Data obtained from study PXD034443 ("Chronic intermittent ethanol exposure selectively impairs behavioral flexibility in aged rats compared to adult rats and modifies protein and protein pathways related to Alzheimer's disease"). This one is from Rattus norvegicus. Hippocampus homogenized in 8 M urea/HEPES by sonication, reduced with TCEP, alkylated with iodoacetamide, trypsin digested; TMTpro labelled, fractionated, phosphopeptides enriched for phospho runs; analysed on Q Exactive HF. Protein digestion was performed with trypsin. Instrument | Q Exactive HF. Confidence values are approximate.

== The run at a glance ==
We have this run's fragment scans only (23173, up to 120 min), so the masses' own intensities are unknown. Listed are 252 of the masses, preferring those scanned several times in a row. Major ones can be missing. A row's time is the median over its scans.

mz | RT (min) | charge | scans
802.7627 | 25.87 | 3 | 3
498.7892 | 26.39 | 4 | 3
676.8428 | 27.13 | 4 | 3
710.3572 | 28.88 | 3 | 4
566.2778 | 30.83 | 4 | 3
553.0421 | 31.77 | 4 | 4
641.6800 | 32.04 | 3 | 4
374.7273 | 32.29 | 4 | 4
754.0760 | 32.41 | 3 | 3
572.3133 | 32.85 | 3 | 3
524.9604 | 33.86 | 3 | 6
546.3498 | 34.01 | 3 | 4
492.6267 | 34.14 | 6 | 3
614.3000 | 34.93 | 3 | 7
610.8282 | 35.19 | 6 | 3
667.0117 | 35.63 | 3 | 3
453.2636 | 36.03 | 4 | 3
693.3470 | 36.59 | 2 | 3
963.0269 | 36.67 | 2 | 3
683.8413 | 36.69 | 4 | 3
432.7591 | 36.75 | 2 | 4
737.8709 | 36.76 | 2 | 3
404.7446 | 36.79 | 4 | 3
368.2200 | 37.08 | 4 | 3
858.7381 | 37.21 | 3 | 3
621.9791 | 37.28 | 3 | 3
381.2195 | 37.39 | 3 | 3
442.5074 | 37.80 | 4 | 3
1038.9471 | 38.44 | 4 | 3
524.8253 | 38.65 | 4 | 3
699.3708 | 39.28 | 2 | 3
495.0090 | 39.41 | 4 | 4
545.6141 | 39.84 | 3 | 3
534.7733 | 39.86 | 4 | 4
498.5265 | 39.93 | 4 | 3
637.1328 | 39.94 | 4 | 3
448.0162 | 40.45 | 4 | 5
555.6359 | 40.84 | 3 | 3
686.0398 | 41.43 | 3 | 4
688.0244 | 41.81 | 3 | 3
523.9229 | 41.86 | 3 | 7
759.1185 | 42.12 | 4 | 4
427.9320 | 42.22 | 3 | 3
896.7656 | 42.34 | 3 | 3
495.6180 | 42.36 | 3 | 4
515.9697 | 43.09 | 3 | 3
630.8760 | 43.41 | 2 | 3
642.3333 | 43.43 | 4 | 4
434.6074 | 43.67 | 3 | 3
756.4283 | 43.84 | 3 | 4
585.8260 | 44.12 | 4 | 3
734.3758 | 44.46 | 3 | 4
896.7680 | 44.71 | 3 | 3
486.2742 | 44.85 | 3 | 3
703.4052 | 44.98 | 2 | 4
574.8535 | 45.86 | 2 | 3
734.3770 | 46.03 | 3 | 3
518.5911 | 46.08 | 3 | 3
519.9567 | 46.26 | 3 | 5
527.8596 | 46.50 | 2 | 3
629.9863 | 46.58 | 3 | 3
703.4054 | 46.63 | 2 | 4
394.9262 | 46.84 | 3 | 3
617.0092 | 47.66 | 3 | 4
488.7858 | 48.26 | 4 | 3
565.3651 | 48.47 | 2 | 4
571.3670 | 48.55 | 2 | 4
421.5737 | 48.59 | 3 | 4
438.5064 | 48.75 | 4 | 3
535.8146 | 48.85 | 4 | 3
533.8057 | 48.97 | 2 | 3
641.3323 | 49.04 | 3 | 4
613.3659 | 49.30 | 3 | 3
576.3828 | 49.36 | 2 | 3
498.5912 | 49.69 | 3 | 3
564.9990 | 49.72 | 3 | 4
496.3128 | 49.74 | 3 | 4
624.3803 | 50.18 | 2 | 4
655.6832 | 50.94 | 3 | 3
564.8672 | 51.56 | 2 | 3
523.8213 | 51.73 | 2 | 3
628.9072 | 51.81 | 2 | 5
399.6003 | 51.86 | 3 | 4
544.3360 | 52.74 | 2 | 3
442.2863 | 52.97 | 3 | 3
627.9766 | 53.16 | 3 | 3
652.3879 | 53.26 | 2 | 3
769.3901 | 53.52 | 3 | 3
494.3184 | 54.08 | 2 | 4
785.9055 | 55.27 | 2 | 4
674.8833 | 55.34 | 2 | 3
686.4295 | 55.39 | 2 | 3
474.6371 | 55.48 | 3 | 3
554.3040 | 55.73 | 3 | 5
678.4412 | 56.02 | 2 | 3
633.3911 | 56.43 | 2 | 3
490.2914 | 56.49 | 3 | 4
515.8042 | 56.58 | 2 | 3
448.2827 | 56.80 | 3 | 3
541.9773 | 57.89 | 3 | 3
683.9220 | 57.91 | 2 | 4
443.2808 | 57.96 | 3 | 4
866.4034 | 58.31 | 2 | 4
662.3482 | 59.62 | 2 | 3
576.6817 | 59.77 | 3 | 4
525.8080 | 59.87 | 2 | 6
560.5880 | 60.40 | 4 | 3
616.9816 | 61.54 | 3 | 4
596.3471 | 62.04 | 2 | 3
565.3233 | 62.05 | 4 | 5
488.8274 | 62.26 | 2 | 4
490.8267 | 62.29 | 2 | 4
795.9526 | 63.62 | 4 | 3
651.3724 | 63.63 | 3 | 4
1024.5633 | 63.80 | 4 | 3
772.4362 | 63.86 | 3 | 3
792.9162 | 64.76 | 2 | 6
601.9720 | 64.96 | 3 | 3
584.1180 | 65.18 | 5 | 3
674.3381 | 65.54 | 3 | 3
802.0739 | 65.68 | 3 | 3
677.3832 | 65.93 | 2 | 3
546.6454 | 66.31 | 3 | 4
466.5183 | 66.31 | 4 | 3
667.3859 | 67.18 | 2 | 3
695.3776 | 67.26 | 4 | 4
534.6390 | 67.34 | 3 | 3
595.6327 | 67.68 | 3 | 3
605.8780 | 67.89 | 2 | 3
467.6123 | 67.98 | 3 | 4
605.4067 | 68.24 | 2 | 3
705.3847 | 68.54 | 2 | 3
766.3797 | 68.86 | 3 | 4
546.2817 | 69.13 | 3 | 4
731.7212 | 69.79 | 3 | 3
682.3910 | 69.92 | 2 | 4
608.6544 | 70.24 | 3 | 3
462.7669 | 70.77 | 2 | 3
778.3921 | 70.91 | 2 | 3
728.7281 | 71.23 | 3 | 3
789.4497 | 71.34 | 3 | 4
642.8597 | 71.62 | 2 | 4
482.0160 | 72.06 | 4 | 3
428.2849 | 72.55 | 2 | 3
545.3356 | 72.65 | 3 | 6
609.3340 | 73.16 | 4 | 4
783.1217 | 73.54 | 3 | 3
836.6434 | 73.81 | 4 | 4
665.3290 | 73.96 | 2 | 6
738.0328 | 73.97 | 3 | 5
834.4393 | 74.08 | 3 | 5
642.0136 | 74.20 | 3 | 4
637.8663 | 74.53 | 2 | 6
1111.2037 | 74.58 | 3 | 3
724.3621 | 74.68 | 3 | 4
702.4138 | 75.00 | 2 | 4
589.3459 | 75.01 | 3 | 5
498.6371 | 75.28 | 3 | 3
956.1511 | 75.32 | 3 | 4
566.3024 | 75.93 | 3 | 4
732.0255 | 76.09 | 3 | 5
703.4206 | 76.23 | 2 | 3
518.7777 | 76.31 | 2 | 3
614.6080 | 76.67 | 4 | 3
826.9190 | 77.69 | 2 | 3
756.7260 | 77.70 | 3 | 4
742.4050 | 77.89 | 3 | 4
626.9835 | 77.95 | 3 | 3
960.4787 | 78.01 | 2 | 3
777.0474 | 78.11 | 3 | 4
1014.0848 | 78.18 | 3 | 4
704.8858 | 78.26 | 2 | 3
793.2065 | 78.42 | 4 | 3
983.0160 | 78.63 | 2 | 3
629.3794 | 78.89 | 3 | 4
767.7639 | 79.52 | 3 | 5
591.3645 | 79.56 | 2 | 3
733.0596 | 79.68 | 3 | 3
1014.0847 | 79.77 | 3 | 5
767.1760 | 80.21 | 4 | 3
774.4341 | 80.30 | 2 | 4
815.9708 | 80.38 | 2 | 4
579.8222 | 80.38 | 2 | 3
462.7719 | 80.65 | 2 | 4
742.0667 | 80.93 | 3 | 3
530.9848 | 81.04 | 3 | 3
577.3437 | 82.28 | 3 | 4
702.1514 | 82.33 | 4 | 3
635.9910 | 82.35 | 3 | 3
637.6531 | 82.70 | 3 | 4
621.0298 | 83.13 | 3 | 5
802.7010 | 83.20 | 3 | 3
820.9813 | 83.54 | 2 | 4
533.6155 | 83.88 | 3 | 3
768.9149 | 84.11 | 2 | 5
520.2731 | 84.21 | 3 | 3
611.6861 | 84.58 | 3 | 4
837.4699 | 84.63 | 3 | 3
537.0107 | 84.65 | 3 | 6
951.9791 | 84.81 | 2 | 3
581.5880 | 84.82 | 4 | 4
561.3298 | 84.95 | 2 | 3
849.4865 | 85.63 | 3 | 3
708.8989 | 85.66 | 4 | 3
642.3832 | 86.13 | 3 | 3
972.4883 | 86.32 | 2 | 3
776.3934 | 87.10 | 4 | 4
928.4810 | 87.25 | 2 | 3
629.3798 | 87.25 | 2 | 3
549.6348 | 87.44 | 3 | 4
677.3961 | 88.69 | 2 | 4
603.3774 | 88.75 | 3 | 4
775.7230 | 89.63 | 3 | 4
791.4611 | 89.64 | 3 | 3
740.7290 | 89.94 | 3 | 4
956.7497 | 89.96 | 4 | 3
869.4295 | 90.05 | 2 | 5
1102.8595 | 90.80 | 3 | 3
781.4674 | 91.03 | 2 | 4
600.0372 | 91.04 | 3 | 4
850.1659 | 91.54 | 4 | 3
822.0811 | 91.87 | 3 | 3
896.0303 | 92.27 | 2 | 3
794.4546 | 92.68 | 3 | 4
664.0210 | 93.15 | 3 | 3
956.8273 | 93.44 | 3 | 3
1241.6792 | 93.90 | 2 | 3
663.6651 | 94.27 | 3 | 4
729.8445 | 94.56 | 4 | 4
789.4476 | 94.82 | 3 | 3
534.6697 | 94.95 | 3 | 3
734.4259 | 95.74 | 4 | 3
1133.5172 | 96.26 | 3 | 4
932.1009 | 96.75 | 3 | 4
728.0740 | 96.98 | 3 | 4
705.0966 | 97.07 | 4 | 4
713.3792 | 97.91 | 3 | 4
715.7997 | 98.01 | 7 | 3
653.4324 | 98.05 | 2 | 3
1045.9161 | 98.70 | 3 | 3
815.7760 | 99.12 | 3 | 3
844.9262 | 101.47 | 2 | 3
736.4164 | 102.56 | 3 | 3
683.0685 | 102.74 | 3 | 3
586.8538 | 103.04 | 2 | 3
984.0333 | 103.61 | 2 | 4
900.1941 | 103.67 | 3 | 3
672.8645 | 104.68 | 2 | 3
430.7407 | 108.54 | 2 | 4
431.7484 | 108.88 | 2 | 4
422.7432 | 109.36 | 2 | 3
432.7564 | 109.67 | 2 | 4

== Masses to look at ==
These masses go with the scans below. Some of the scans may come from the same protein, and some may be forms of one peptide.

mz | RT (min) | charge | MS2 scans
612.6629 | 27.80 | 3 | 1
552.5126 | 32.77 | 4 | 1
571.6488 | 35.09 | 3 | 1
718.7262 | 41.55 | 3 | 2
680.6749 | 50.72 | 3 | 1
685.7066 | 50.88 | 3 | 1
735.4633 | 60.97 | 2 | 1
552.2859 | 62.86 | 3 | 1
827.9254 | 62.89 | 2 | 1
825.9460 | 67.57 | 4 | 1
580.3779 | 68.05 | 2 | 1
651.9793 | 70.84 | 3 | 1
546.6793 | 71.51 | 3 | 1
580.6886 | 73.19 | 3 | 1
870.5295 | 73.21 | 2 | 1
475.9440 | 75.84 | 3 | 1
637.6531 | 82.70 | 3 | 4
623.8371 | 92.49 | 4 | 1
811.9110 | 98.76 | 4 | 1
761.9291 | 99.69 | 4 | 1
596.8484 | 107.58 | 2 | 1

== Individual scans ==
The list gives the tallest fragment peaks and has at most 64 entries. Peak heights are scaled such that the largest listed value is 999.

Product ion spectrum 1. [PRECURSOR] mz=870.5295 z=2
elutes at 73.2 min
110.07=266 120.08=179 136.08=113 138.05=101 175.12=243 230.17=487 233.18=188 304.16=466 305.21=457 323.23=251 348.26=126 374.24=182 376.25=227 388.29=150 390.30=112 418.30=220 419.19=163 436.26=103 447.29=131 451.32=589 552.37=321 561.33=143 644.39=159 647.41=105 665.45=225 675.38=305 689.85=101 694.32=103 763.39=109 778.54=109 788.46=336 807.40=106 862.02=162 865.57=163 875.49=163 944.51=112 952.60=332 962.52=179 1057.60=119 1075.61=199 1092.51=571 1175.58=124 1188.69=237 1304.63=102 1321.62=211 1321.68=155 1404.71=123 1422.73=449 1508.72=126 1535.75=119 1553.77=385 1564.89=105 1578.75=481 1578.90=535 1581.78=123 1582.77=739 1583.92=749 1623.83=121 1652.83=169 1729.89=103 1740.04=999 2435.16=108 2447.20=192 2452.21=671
Labelled peaks: y1 at 451.32, y2 at 552.37, y3 at 665.45, y4 at 778.54, y5 at 865.57, y6 at 952.60, b1 at 376.25, b2 at 447.29, b3 at 561.33, b4 at 675.38, b5 at 788.46, b6 at 875.49, b7 at 962.52, b8 at 1075.61, b9 at 1188.69, b7-H2O at 944.51, b8-H2O at 1057.60, a1 at 348.26, prec-NH3^2 at 862.02, prec at 1740.04, intact tag at 305.21
Ranking: {"[+304.2071]-AANNISSLLTK[+304.2071]": "99%"}

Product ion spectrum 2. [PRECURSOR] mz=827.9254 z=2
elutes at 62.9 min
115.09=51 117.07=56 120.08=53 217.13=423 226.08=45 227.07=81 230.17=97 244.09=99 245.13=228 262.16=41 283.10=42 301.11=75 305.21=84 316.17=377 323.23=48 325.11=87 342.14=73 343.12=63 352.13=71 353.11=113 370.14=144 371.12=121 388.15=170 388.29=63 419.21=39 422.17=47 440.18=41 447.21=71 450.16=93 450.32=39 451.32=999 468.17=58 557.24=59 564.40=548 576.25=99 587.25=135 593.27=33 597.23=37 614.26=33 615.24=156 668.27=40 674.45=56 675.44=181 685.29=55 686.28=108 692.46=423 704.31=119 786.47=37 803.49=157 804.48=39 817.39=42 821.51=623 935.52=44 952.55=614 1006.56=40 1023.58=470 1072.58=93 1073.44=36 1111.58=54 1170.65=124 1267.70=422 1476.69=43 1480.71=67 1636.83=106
Labelled peaks: y1 at 451.32, y2 at 564.40, y3 at 692.46, y4 at 821.51, y5 at 952.55, y6 at 1023.58, y7 at 1170.65, y8 at 1267.70, b2 at 244.09, b3 at 301.11, b4 at 388.15, y3-H2O at 674.45, y3-NH3 at 675.44, y4-H2O at 803.49, y4-NH3 at 804.48, y5-NH3 at 935.52, y6-NH3 at 1006.56, b2-H2O at 226.08, b2-NH3 at 227.07, b3-H2O at 283.10, b4-H2O at 370.14, b4-NH3 at 371.12, b5-NH3 at 468.17, b6-H2O at 614.26, b6-NH3 at 615.24, b7-H2O at 685.29, b7-NH3 at 686.28, b10-H2O at 1073.44, internal PF-CO at 217.13, internal PF at 245.13, internal PFA at 316.17, internal PFAM at 447.21, internal PFAME at 576.25, internal PFAMEQ at 704.31, immonium F at 120.08, intact tag at 305.21
Ranking: {"QDGSPFAMEQIK[+304.2071]": "99%"}

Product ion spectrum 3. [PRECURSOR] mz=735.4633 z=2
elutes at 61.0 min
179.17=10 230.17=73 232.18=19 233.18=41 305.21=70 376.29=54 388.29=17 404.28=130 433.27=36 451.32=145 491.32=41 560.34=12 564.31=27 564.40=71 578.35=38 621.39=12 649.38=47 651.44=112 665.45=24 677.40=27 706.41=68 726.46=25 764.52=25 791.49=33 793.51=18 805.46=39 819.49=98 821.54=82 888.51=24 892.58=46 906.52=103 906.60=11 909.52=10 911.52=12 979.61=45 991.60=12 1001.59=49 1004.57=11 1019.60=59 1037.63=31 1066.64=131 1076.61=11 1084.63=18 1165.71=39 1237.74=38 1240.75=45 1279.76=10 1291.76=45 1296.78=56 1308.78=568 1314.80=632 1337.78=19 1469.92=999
Labelled peaks: y1 at 451.32, y2 at 564.40, y3 at 651.44, y4 at 764.52, y5 at 821.54, y6 at 892.58, y7 at 979.61, y8 at 1066.64, b1 at 404.28, b2 at 491.32, b3 at 578.35, b4 at 649.38, b5 at 706.41, b6 at 819.49, b7 at 906.52, b8 at 1019.60, b3-H2O at 560.34, b7-H2O at 888.51, b8-H2O at 1001.59, a1 at 376.29, a4 at 621.39, a6 at 791.49, a8 at 991.60, prec-H2O^2 at 726.46, prec at 1469.92, intact tag at 305.21
Ranking: {"[+304.2071]-VSSAGLSLK[+304.2071]": "99%"}

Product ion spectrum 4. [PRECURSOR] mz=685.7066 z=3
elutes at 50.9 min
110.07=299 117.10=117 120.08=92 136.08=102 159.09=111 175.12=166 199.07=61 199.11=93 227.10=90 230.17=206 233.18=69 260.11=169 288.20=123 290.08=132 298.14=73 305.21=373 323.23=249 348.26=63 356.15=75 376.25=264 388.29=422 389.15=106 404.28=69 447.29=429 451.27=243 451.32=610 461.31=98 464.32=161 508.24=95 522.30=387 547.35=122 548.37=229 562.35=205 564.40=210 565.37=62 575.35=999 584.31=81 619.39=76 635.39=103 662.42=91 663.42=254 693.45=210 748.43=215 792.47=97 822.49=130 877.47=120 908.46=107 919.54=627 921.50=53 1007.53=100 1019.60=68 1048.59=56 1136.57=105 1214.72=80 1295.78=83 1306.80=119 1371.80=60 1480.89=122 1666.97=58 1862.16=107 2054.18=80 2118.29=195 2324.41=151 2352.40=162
Labelled peaks: y1 at 451.32, y2 at 564.40, y3 at 693.45, y4 at 822.49, y5 at 919.54, y6 at 1048.59, y7 at 1480.89, y8 at 1666.97, b2 at 260.11, b3 at 389.15, b5 at 1007.53, b6 at 1136.57, y5-H2O^2 at 451.27, internal EPE at 356.15, internal EWK[+304.2071] at 748.43, internal EWK[+304.2071]E at 877.47, internal C[+57.0215]EWK[+304.2071] at 908.46, immonium W at 159.09, intact tag at 305.21
Ranking: {"VC[+57.0215]EWK[+304.2071]EPEELK[+304.2071]": "99%"}

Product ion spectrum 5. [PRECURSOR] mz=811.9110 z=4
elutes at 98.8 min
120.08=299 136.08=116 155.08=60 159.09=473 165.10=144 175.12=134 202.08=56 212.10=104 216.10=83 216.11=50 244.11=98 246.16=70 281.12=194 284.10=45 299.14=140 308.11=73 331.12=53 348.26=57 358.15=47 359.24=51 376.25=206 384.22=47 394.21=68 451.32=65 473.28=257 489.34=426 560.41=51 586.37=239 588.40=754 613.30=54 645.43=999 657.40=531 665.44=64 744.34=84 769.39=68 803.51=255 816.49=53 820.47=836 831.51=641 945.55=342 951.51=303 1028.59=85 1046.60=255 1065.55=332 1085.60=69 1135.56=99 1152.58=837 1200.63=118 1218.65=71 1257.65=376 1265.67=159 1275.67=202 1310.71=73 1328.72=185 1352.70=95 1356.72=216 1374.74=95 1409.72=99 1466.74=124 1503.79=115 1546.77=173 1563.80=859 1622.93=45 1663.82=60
Labelled peaks: y1 at 175.12, y2 at 246.16, y3 at 359.24, y4 at 473.28, y5 at 586.37, y6 at 657.40, y7 at 820.47, y8 at 951.51, y9 at 1065.55, y10 at 1152.58, y11 at 1265.67, y12 at 1352.70, y13 at 1409.72, y14 at 1466.74, y15 at 1563.80, b1 at 376.25, b2 at 489.34, b3 at 588.40, b4 at 645.43, b5 at 831.51, b6 at 945.55, b7 at 1046.60, b9 at 1218.65, b10 at 1275.67, b11 at 1374.74, y10-NH3 at 1135.56, y15-NH3 at 1546.77, b7-H2O at 1028.59, b8-H2O at 1085.60, b9-H2O at 1200.63, b10-H2O at 1257.65, b11-H2O at 1356.72, b12-H2O at 1503.79, b13-H2O at 1663.82, a1 at 348.26, a3 at 560.41, a5 at 803.51, internal PG at 155.08, internal SN at 202.08, internal PGG at 212.10, internal NT at 216.10, internal GW-CO at 216.11, internal GW at 244.11, internal PGGS at 299.14, internal FC[+57.0215] at 308.11, internal TGDG at 331.12, internal GWN at 358.15, immonium F at 120.08, immonium Y at 136.08, immonium W at 159.09
Ranking: {"[+304.2071]-ALVGWNTGDGVFC[+57.0215]PGGSISNMYAINLAR": "99%"}

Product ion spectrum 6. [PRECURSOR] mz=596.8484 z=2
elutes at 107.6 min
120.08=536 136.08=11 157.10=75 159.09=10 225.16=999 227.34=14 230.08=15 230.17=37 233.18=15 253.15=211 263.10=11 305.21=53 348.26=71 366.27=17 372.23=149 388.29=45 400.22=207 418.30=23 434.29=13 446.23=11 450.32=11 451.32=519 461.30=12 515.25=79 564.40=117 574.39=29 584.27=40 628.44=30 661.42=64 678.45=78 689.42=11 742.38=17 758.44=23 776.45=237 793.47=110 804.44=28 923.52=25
Labelled peaks: y1 at 451.32, y3 at 678.45, y4 at 793.47, b3 at 400.22, b4 at 515.25, b6 at 742.38, y1-NH3 at 434.29, y3-NH3 at 661.42, y4-NH3 at 776.45, a3 at 372.23, immonium F at 120.08, intact tag at 305.21
Ranking: {"[+42.0106]-PFLDVQK[+304.2071]": "80%"}

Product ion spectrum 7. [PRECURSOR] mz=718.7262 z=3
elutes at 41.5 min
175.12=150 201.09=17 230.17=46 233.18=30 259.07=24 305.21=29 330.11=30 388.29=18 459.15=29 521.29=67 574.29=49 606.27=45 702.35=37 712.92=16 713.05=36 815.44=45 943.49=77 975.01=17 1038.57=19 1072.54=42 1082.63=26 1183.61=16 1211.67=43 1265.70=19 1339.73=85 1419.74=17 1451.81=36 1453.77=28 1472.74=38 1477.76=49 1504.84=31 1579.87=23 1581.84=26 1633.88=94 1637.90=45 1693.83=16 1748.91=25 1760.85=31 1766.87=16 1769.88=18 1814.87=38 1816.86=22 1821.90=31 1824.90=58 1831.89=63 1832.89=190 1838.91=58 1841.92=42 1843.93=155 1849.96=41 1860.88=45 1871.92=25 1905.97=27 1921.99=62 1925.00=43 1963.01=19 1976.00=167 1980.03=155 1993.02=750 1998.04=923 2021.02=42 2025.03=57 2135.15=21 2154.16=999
Labelled peaks: y1 at 175.12, y5 at 574.29, y6 at 702.35, y7 at 815.44, y8 at 943.49, y9 at 1072.54, y10 at 1504.84, y11 at 1633.88, y12 at 1748.91, b2 at 521.29, b4 at 1082.63, b5 at 1211.67, b6 at 1339.73, b9 at 1637.90, prec-NH3^3 at 713.05, prec at 2154.16, intact tag at 305.21
Ranking: {"[+304.2071]-TN[+0.9840]EK[+304.2071]EQLQGLNDR": "98%"}

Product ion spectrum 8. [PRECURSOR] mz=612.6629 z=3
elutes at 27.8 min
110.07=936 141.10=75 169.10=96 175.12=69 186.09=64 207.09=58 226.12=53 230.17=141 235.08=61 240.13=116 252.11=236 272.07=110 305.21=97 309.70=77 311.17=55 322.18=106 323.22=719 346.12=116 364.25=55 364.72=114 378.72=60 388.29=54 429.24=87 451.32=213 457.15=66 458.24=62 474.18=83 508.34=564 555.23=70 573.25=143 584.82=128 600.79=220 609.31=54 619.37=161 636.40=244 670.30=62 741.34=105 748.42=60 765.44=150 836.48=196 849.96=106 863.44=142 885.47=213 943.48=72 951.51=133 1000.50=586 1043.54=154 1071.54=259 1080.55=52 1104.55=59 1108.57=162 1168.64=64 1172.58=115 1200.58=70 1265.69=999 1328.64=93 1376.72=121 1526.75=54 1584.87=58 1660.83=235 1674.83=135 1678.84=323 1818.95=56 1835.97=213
Labelled peaks: y1 at 451.32, y2 at 508.34, y3 at 636.40, y4 at 765.44, y5 at 836.48, y6 at 951.51, y7 at 1080.55, b3^2 at 322.18, b4^2 at 378.72, b5 at 885.47, b6 at 1000.50, b7 at 1071.54, b8 at 1200.58, b8^2 at 600.79, b9 at 1328.64, y3-NH3 at 619.37, y4-NH3 at 748.42, a7 at 1043.54, a8 at 1172.58, prec at 1835.97, internal QG at 186.09, immonium H at 110.07, intact tag at 305.21
Ranking: {"[+304.2071]-HNSLEDAEQGK[+304.2071]": "99%"}

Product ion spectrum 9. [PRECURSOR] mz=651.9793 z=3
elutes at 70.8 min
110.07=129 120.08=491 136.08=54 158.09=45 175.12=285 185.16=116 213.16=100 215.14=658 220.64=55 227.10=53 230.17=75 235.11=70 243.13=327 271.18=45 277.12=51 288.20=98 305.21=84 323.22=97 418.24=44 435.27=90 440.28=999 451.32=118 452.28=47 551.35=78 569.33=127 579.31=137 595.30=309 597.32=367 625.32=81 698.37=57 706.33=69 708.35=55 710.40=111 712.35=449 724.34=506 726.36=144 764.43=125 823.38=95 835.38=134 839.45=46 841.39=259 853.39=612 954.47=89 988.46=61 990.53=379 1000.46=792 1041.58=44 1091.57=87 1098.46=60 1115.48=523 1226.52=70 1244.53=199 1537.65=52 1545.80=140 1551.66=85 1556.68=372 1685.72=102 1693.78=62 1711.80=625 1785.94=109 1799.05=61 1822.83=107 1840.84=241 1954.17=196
Labelled peaks: y1 at 175.12, y2 at 288.20, y3 at 435.27, y4 at 595.30, y5 at 724.34, y6 at 853.39, y7 at 1000.46, y8 at 1115.48, y9 at 1244.53, b3 at 710.40, b4 at 839.45, b5 at 954.47, y1-NH3 at 158.09, y2-NH3 at 271.18, y3-NH3 at 418.24, y5-H2O at 706.33, y6-H2O at 835.38, y8-NH3 at 1098.46, y9-H2O at 1226.52, immonium F at 120.08, immonium Y at 136.08, intact tag at 305.21
Ranking: {"[+304.2071]-IEYEDFEEC[+57.0215]FLR": "99%"}

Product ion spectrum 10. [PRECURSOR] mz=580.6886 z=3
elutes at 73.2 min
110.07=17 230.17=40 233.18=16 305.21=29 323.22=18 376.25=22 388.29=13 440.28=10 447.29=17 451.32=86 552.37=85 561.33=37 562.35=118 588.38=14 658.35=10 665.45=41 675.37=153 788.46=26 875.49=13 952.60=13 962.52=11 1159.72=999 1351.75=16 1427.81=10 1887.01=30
Same neutral mass as scan 1, at another charge and at about the same time. The peaks in common include scan 1's b4, b5, b6, b7, y1, y2, y3 and y6.
Labelled peaks: y1 at 451.32, y2 at 552.37, y3 at 665.45, y6 at 952.60, b1 at 376.25, b2 at 447.29, b3 at 561.33, b4 at 675.37, b5 at 788.46, b6 at 875.49, b7 at 962.52, b4-NH3 at 658.35, intact tag at 305.21
Ranking: {"[+304.2071]-AANNISSLLTK[+304.2071]": "99%"}

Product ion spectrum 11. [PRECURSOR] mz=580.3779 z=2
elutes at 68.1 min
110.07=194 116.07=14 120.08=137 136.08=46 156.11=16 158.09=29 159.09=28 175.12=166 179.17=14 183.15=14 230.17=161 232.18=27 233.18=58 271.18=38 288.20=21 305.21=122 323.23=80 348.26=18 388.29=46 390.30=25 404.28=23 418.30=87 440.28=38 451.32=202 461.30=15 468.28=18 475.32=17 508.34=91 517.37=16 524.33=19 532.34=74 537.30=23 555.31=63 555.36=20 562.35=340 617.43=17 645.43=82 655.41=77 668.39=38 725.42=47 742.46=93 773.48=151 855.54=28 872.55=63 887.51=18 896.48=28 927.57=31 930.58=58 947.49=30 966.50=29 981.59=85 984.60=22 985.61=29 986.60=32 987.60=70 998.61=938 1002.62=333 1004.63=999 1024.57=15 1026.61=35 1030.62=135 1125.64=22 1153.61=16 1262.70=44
Labelled peaks: y1 at 175.12, y2 at 288.20, y7 at 742.46, b1 at 418.30, b2 at 475.32, b3 at 532.34, b4 at 645.43, b5 at 773.48, b6 at 872.55, y1-NH3 at 158.09, y2-NH3 at 271.18, a1 at 390.30, a4 at 617.43, intact tag at 305.21
Ranking: {"[+304.2071]-LGGLQVLR": "99%"}

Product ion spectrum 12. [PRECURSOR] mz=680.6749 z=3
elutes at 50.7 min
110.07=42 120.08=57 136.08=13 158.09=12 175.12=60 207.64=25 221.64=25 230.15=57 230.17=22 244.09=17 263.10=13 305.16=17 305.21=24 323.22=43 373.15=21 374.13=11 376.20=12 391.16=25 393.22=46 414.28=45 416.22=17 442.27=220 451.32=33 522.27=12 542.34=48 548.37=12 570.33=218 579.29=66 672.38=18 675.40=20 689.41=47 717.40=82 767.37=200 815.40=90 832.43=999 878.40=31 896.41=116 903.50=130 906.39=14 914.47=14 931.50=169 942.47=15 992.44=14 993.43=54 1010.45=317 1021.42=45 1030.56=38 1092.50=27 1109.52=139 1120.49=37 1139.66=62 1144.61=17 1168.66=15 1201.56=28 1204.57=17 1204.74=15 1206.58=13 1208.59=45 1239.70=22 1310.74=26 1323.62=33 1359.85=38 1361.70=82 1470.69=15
Labelled peaks: y1 at 175.12, y3 at 393.22, y4 at 522.27, y5 at 579.29, y7 at 767.37, y8 at 896.41, y9 at 1010.45, y10 at 1109.52, y11 at 1208.59, y12 at 1323.62, y13 at 1470.69, b1 at 442.27, b1^2 at 221.64, b2 at 570.33, b3 at 717.40, b4 at 832.43, b5 at 931.50, b6 at 1030.56, b7 at 1144.61, y1-NH3 at 158.09, y2-NH3 at 305.16, y3-NH3 at 376.20, y8-H2O at 878.40, y9-H2O at 992.44, y9-NH3 at 993.43, y10-NH3 at 1092.50, b4-NH3 at 815.40, b5-NH3 at 914.47, a1 at 414.28, a2 at 542.34, a3 at 689.41, a5 at 903.50, internal NE at 244.09, internal FD at 263.10, internal QFD at 391.16, immonium H at 110.07, immonium F at 120.08, intact tag at 305.21
Ranking: {"[+304.2071]-HQFDVVNESTGEAFR": "99%"}

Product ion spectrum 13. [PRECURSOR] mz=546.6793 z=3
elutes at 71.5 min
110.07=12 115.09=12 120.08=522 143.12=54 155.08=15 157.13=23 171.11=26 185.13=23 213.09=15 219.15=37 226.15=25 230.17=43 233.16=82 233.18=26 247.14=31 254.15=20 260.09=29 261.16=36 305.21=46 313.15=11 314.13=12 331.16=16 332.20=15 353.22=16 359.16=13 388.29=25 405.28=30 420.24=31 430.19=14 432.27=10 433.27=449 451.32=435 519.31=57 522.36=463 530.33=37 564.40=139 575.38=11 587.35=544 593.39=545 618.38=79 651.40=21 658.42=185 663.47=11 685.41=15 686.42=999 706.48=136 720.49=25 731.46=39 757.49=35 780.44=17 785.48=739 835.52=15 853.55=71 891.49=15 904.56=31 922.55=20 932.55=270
Labelled peaks: y1 at 451.32, y2 at 522.36, y3 at 593.39, y4 at 706.48, y5 at 853.55, b1 at 433.27, b2 at 530.33, b3 at 587.35, b4 at 686.42, b5 at 785.48, b6 at 932.55, y3-H2O at 575.38, a1 at 405.28, a4 at 658.42, a5 at 757.49, a6 at 904.56, internal PG at 155.08, internal IA-CO at 157.13, internal IA at 185.13, internal VF-CO at 219.15, internal FI-CO at 233.16, internal VF at 247.14, internal PGV at 254.15, internal FI at 261.16, internal FIA at 332.20, internal PGVV at 353.22, immonium F at 120.08, intact tag at 305.21
Ranking: {"[+304.2071]-QPGVVFIAAK[+304.2071]": "99%"}

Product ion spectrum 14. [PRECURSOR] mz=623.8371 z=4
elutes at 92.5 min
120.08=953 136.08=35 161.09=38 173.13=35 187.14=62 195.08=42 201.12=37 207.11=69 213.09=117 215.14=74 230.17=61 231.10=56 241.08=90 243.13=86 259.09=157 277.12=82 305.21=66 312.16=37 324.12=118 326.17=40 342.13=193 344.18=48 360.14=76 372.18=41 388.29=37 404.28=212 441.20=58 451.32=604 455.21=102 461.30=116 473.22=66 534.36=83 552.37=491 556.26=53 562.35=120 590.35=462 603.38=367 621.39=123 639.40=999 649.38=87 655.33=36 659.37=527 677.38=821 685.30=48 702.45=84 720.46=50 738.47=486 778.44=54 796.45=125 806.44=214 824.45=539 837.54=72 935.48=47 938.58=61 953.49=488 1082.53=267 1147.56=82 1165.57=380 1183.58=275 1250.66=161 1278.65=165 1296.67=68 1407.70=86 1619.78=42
Labelled peaks: y1 at 451.32, y2 at 552.37, y3 at 639.40, y4 at 738.47, y5 at 837.54, y6 at 938.58, b1 at 404.28, b2 at 461.30, b3 at 590.35, b4 at 677.38, b5 at 824.45, b6 at 953.49, b7 at 1082.53, b8 at 1183.58, b9 at 1296.67, y2-H2O at 534.36, y3-H2O at 621.39, y4-H2O at 720.46, b4-H2O at 659.37, b5-H2O at 806.44, b6-H2O at 935.48, b8-H2O at 1165.57, b9-H2O at 1278.65, b10-H2O at 1407.70, a3 at 562.35, a4 at 649.38, a5 at 796.45, internal TV-CO at 173.13, internal TL-CO at 187.14, internal TV at 201.12, internal ET-H2O at 213.09, internal TL at 215.14, internal ET at 231.10, internal EE-H2O at 241.08, internal LE at 243.13, internal EE at 259.09, internal FE at 277.12, internal ETL-H2O at 326.17, internal EET-H2O at 342.13, internal ETL at 344.18, internal EET at 360.14, internal LEE at 372.18, internal EETL at 473.22, immonium F at 120.08, intact tag at 305.21
Ranking: {"[+304.2071]-VGESFEETLEETVVSTK[+304.2071]": "99%"}

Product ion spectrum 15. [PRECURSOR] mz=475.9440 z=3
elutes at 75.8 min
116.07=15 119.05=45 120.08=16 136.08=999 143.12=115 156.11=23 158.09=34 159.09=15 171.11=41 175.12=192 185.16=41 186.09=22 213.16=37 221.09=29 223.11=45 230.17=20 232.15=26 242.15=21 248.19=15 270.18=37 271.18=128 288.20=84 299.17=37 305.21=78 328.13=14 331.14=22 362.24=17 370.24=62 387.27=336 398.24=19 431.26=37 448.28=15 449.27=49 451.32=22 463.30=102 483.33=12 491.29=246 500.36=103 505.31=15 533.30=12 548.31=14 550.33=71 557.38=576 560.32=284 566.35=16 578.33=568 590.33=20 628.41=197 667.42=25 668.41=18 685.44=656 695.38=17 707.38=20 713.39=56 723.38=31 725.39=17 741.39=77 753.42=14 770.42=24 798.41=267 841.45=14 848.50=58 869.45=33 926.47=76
Labelled peaks: y1 at 175.12, y2 at 288.20, y3 at 387.27, y4 at 500.36, y5 at 557.38, y6 at 628.41, y7 at 685.44, y8 at 848.50, b1 at 491.29, b2 at 578.33, b3 at 741.39, b4 at 798.41, b5 at 869.45, b6 at 926.47, y1-NH3 at 158.09, y2-NH3 at 271.18, y3-NH3 at 370.24, y4-NH3 at 483.33, y7-NH3 at 668.41, b2-H2O at 560.32, b3-H2O at 723.38, a1 at 463.30, a2 at 550.33, a3 at 713.39, a4 at 770.42, a5 at 841.45, internal GI-CO at 143.12, internal GI at 171.11, internal IV-CO at 185.16, internal GAG at 186.09, internal IV at 213.16, internal YG at 221.09, internal AGI at 242.15, internal GIV at 270.18, internal GAGI at 299.17, immonium Y at 136.08, immonium W at 159.09, intact tag at 305.21
Ranking: {"[+304.2071]-WSYGAGIVLR": "99%"}

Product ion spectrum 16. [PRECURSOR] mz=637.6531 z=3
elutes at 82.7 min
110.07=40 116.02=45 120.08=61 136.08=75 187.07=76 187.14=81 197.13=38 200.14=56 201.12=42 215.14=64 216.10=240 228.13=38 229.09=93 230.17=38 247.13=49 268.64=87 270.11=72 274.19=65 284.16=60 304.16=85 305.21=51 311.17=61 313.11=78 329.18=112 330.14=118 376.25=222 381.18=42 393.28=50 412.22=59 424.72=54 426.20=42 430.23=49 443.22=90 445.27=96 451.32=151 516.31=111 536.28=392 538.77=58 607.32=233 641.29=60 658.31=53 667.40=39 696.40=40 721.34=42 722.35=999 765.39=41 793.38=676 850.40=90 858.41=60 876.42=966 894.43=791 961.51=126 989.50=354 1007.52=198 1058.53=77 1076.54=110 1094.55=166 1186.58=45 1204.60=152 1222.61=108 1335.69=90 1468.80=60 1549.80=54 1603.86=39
Labelled peaks: y2 at 247.13, b1 at 376.25, b2 at 536.28, b3 at 607.32, b4 at 722.35, b5 at 793.38, b6 at 894.43, b7 at 1007.52, b8 at 1094.55, b9 at 1222.61, b10 at 1335.69, b6-H2O at 876.42, b7-H2O at 989.50, b8-H2O at 1076.54, b9-H2O at 1204.60, a5 at 765.39, internal AD at 187.07, internal TL-CO at 187.14, internal TL-H2O at 197.13, internal NI-CO at 200.14, internal LS at 201.12, internal TL at 215.14, internal SQ at 216.10, internal NI at 228.13, internal NN at 229.09, internal LSQ-H2O at 311.17, internal LSQ at 329.18, internal TNN at 330.14, internal TLSQ at 430.23, internal ITNN at 443.22, intact tag at 305.21
Ranking: {"[+304.2071]-AC[+57.0215]ADATLSQITNNID": "99%"}

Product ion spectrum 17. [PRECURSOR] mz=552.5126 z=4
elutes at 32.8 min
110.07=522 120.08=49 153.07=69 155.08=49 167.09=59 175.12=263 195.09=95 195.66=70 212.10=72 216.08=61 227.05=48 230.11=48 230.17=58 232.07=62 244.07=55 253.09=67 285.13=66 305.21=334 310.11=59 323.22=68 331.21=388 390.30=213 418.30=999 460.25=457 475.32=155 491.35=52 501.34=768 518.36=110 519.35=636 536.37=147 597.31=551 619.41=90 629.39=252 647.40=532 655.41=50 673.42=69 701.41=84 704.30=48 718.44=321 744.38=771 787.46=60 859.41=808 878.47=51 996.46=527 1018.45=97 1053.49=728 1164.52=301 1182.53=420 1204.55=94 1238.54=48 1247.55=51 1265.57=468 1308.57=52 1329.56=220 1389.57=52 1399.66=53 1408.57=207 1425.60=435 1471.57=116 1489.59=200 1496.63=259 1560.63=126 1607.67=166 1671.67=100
Labelled peaks: y1 at 175.12, y3 at 331.21, y4 at 460.25, y5 at 597.31, y6 at 744.38, y7 at 859.41, y8 at 996.46, y9 at 1053.49, y10 at 1182.53, y11 at 1329.56, y12 at 1489.59, y13 at 1560.63, b1 at 418.30, b2 at 519.35, b3 at 647.40, b4 at 718.44, b5 at 878.47, y10-H2O at 1164.52, y11-CH4SO at 1265.57, y12-CH4SO at 1425.60, y12-H2O at 1471.57, y13-CH4SO at 1496.63, y14-NH3 at 1671.67, b2-H2O at 501.34, b3-H2O at 629.39, b4-NH3 at 701.41, b10-CH4SO at 1399.66, a1 at 390.30, a2 at 491.35, a3 at 619.41, internal GH-CO at 167.09, internal GH at 195.09, internal TQ-H2O at 212.10, internal TQ at 230.11, internal AC[+57.0215] at 232.07, internal HD at 253.09, internal FH at 285.13, internal GHD at 310.11, immonium H at 110.07, immonium F at 120.08, intact tag at 305.21
Ranking: {"[+304.2071]-LTQAC[+57.0215]M[+15.9949]EGHDFHEGVR": "99%"}

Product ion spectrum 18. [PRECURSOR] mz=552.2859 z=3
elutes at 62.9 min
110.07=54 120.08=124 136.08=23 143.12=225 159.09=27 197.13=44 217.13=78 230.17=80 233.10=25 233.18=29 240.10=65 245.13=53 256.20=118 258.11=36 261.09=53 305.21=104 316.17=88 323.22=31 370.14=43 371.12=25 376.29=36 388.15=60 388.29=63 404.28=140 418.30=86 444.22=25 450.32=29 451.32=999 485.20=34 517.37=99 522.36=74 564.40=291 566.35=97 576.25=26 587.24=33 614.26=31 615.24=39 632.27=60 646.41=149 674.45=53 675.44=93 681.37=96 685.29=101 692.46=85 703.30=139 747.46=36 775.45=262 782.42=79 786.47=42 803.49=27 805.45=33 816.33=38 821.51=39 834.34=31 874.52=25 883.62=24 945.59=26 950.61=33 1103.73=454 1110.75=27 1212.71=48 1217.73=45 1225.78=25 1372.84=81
The same neutral mass as scan 2, at another charge and at about the same time. The peaks in common include scan 2's b4, y1, y2, y3 and y4.
Labelled peaks: y1 at 451.32, y2 at 564.40, y3 at 692.46, y4 at 821.51, b4 at 388.15, b5 at 485.20, b6 at 632.27, b7 at 703.30, b8 at 834.34, y3-H2O at 674.45, y3-NH3 at 675.44, y4-H2O at 803.49, b4-H2O at 370.14, b4-NH3 at 371.12, b6-H2O at 614.26, b6-NH3 at 615.24, b7-H2O at 685.29, b8-H2O at 816.33, internal PF-CO at 217.13, internal ME-CO at 233.10, internal EQ-H2O at 240.10, internal PF at 245.13, internal EQ at 258.11, internal ME at 261.09, internal PFA at 316.17, internal PFAME at 576.25, immonium F at 120.08, intact tag at 305.21
Ranking: {"QDGSPFAMEQIK[+304.2071]": "99%"}

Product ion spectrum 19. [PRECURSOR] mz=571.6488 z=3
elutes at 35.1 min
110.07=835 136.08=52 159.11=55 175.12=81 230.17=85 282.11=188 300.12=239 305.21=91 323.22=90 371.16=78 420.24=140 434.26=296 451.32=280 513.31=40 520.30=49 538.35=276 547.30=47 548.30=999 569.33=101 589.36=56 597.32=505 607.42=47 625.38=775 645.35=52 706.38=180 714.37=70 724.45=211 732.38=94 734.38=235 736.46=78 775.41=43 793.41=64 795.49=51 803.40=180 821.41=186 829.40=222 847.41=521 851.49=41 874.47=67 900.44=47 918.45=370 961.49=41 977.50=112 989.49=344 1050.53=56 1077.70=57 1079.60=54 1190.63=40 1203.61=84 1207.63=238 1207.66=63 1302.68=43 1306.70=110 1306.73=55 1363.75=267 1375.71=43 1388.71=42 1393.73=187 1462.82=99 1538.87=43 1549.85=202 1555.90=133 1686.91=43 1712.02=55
Labelled peaks: y1 at 451.32, y2 at 538.35, y3 at 625.38, y4 at 724.45, y5 at 795.49, b1 at 420.24, b2 at 548.30, b3 at 645.35, b4 at 732.38, b5 at 847.41, b6 at 918.45, b7 at 989.49, b4-H2O at 714.37, b5-H2O at 829.40, b6-H2O at 900.44, a2 at 520.30, a7 at 961.49, internal PSD-H2O at 282.11, internal PSD at 300.12, internal PSDA at 371.16, intact tag at 305.21
Ranking: {"[+304.2071]-DQPSDAAVSSK[+304.2071]": "99%"}

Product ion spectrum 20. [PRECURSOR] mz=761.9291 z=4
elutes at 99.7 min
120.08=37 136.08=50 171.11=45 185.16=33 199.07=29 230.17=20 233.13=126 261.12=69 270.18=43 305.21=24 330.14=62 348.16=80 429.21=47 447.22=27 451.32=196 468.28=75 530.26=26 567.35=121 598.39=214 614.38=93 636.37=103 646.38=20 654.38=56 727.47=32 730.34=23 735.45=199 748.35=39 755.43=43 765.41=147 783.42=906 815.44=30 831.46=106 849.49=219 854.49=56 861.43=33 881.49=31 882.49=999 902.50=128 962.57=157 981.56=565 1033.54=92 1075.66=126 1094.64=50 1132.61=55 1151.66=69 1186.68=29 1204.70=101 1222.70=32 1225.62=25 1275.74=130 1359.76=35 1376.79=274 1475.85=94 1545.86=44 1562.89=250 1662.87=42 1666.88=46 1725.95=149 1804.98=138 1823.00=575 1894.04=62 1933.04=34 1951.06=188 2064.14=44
Labelled peaks: y1 at 451.32, y2 at 598.39, y3 at 735.45, y4 at 849.49, y5 at 962.57, y6 at 1075.66, y7 at 1204.70, y8 at 1275.74, y9 at 1376.79, y10 at 1475.85, y11 at 1562.89, y12 at 1725.95, y13 at 1823.00, y14 at 1894.04, y15 at 1951.06, y16 at 2064.14, b1 at 468.28, b2 at 567.35, b3 at 654.38, b4 at 783.42, b5 at 882.49, b6 at 981.56, b7 at 1094.64, b8 at 1151.66, b9 at 1222.70, y7-H2O at 1186.68, y9-NH3 at 1359.76, y11-NH3 at 1545.86, y13-H2O at 1804.98, y15-H2O at 1933.04, b3-H2O at 636.37, b4-H2O at 765.41, a4 at 755.43, a5 at 854.49, internal IG at 171.11, internal PY-CO at 233.13, internal PY at 261.12, internal VIG at 270.18, internal PYS-H2O at 330.14, internal PYS at 348.16, internal PYSV at 447.22, immonium F at 120.08, immonium Y at 136.08, intact tag at 305.21
Ranking: {"[+304.2071]-YVSEVVIGAPYSVTAELLNHFK[+304.2071]": "99%"}

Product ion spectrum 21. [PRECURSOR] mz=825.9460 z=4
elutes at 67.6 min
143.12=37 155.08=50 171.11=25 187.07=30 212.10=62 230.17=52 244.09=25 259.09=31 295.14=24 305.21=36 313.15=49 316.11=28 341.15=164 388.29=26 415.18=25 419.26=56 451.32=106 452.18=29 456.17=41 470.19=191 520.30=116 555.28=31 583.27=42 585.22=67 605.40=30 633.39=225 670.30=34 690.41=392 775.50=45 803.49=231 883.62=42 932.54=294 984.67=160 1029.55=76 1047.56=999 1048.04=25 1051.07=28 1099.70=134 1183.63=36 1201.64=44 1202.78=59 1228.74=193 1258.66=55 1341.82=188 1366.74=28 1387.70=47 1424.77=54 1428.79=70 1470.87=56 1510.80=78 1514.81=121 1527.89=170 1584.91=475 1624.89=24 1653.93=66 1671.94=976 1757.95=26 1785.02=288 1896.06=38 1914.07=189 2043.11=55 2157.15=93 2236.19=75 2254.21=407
Labelled peaks: y1 at 451.32, y2 at 883.62, y3 at 984.67, y4 at 1099.70, y5 at 1228.74, y6 at 1341.82, y7 at 1470.87, y8 at 1527.89, y9 at 1584.91, y10 at 1671.94, y11 at 1785.02, y12 at 1914.07, y13 at 2043.11, y15 at 2157.15, y16 at 2254.21, b1 at 419.26, b2 at 520.30, b3 at 633.39, b4 at 690.41, b5 at 803.49, b6 at 932.54, b7 at 1047.56, b9 at 1201.64, b10 at 1258.66, b11 at 1387.70, y10-H2O at 1653.93, y12-H2O at 1896.06, y16-H2O at 2236.19, b7-H2O at 1029.55, b9-H2O at 1183.63, a3 at 605.40, a5 at 775.50, internal LG-CO at 143.12, internal PG at 155.08, internal LG at 171.11, internal GE at 187.07, internal PGG at 212.10, internal GGE at 244.09, internal EE at 259.09, internal GEE at 316.11, internal PGGE at 341.15, internal GLED at 415.18, internal PGGEE at 470.19, internal PGGEEI at 583.27, intact tag at 305.21
Ranking: {"[+304.2071]-NTLGLEDPGGEEISGGELEDTK[+304.2071]K[+304.2071]": "99%"}

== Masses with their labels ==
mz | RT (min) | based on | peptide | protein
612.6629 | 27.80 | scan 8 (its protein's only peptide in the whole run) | [+304.2071]-HNSLEDAEQGK[+304.2071] | Kctd4 (rests on one peptide)
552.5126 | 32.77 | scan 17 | [+304.2071]-LTQAC[+57.0215]M[+15.9949]EGHDFHEGVR | Hibch
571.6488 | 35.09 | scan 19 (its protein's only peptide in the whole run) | [+304.2071]-DQPSDAAVSSK[+304.2071] | Mapk9 (rests on one peptide)
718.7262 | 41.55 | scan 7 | [+304.2071]-TN[+0.9840]EK[+304.2071]EQLQGLNDR | Ina
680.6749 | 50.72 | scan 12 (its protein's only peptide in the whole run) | [+304.2071]-HQFDVVNESTGEAFR | Garnl3 (rests on one peptide)
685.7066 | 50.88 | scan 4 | VC[+57.0215]EWK[+304.2071]EPEELK[+304.2071] | Csad
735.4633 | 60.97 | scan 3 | [+304.2071]-VSSAGLSLK[+304.2071] | Ina
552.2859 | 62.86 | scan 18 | QDGSPFAMEQIK[+304.2071] | Hibch
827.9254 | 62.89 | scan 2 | QDGSPFAMEQIK[+304.2071] | Hibch
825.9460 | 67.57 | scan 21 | [+304.2071]-NTLGLEDPGGEEISGGELEDTK[+304.2071]K[+304.2071] | Mia3
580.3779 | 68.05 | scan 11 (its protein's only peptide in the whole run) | [+304.2071]-LGGLQVLR | Sil1 (rests on one peptide)
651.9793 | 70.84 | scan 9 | [+304.2071]-IEYEDFEEC[+57.0215]FLR | NADH dehydrogenase [ubiquinone] iron-sulfur protein 5 (A6IS32)
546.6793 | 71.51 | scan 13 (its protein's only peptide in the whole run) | [+304.2071]-QPGVVFIAAK[+304.2071] | Ctsd (rests on one peptide)
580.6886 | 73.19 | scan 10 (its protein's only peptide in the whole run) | [+304.2071]-AANNISSLLTK[+304.2071] | Thumpd3 (rests on one peptide)
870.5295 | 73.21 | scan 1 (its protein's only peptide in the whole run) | [+304.2071]-AANNISSLLTK[+304.2071] | Thumpd3 (rests on one peptide)
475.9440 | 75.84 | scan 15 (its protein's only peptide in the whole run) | [+304.2071]-WSYGAGIVLR | Samm50 (rests on one peptide)
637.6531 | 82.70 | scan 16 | [+304.2071]-AC[+57.0215]ADATLSQITNNID | Gnb1
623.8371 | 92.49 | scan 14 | [+304.2071]-VGESFEETLEETVVSTK[+304.2071] | Ina
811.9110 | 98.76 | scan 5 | [+304.2071]-ALVGWNTGDGVFC[+57.0215]PGGSISNMYAINLAR | Csad
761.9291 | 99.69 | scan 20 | [+304.2071]-YVSEVVIGAPYSVTAELLNHFK[+304.2071] | Pcyt2
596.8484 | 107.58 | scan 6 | [+42.0106]-PFLDVQK[+304.2071] (uncertain) | NADH dehydrogenase [ubiquinone] iron-sulfur protein 5 (A6IS32), if the peptide is right

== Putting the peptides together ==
- Scans 2, 17 and 18: 2 peptides of 3-hydroxyisobutyryl-CoA hydrolase, mitochondrial (Hibch, Q5XIE6). These scans cover residues 285-296 and 331-346 of its 385 residues.
- Scans 3, 7 and 14: 3 peptides of Alpha-internexin (Ina, P23565). These scans cover residues 92-104, 439-447 and 471-487 of its 505 residues.
- Scans 4 and 5: 2 peptides of Cysteine sulfinic acid decarboxylase (Csad, Q64611). These scans cover residues 43-53 and 137-164 of its 493 residues.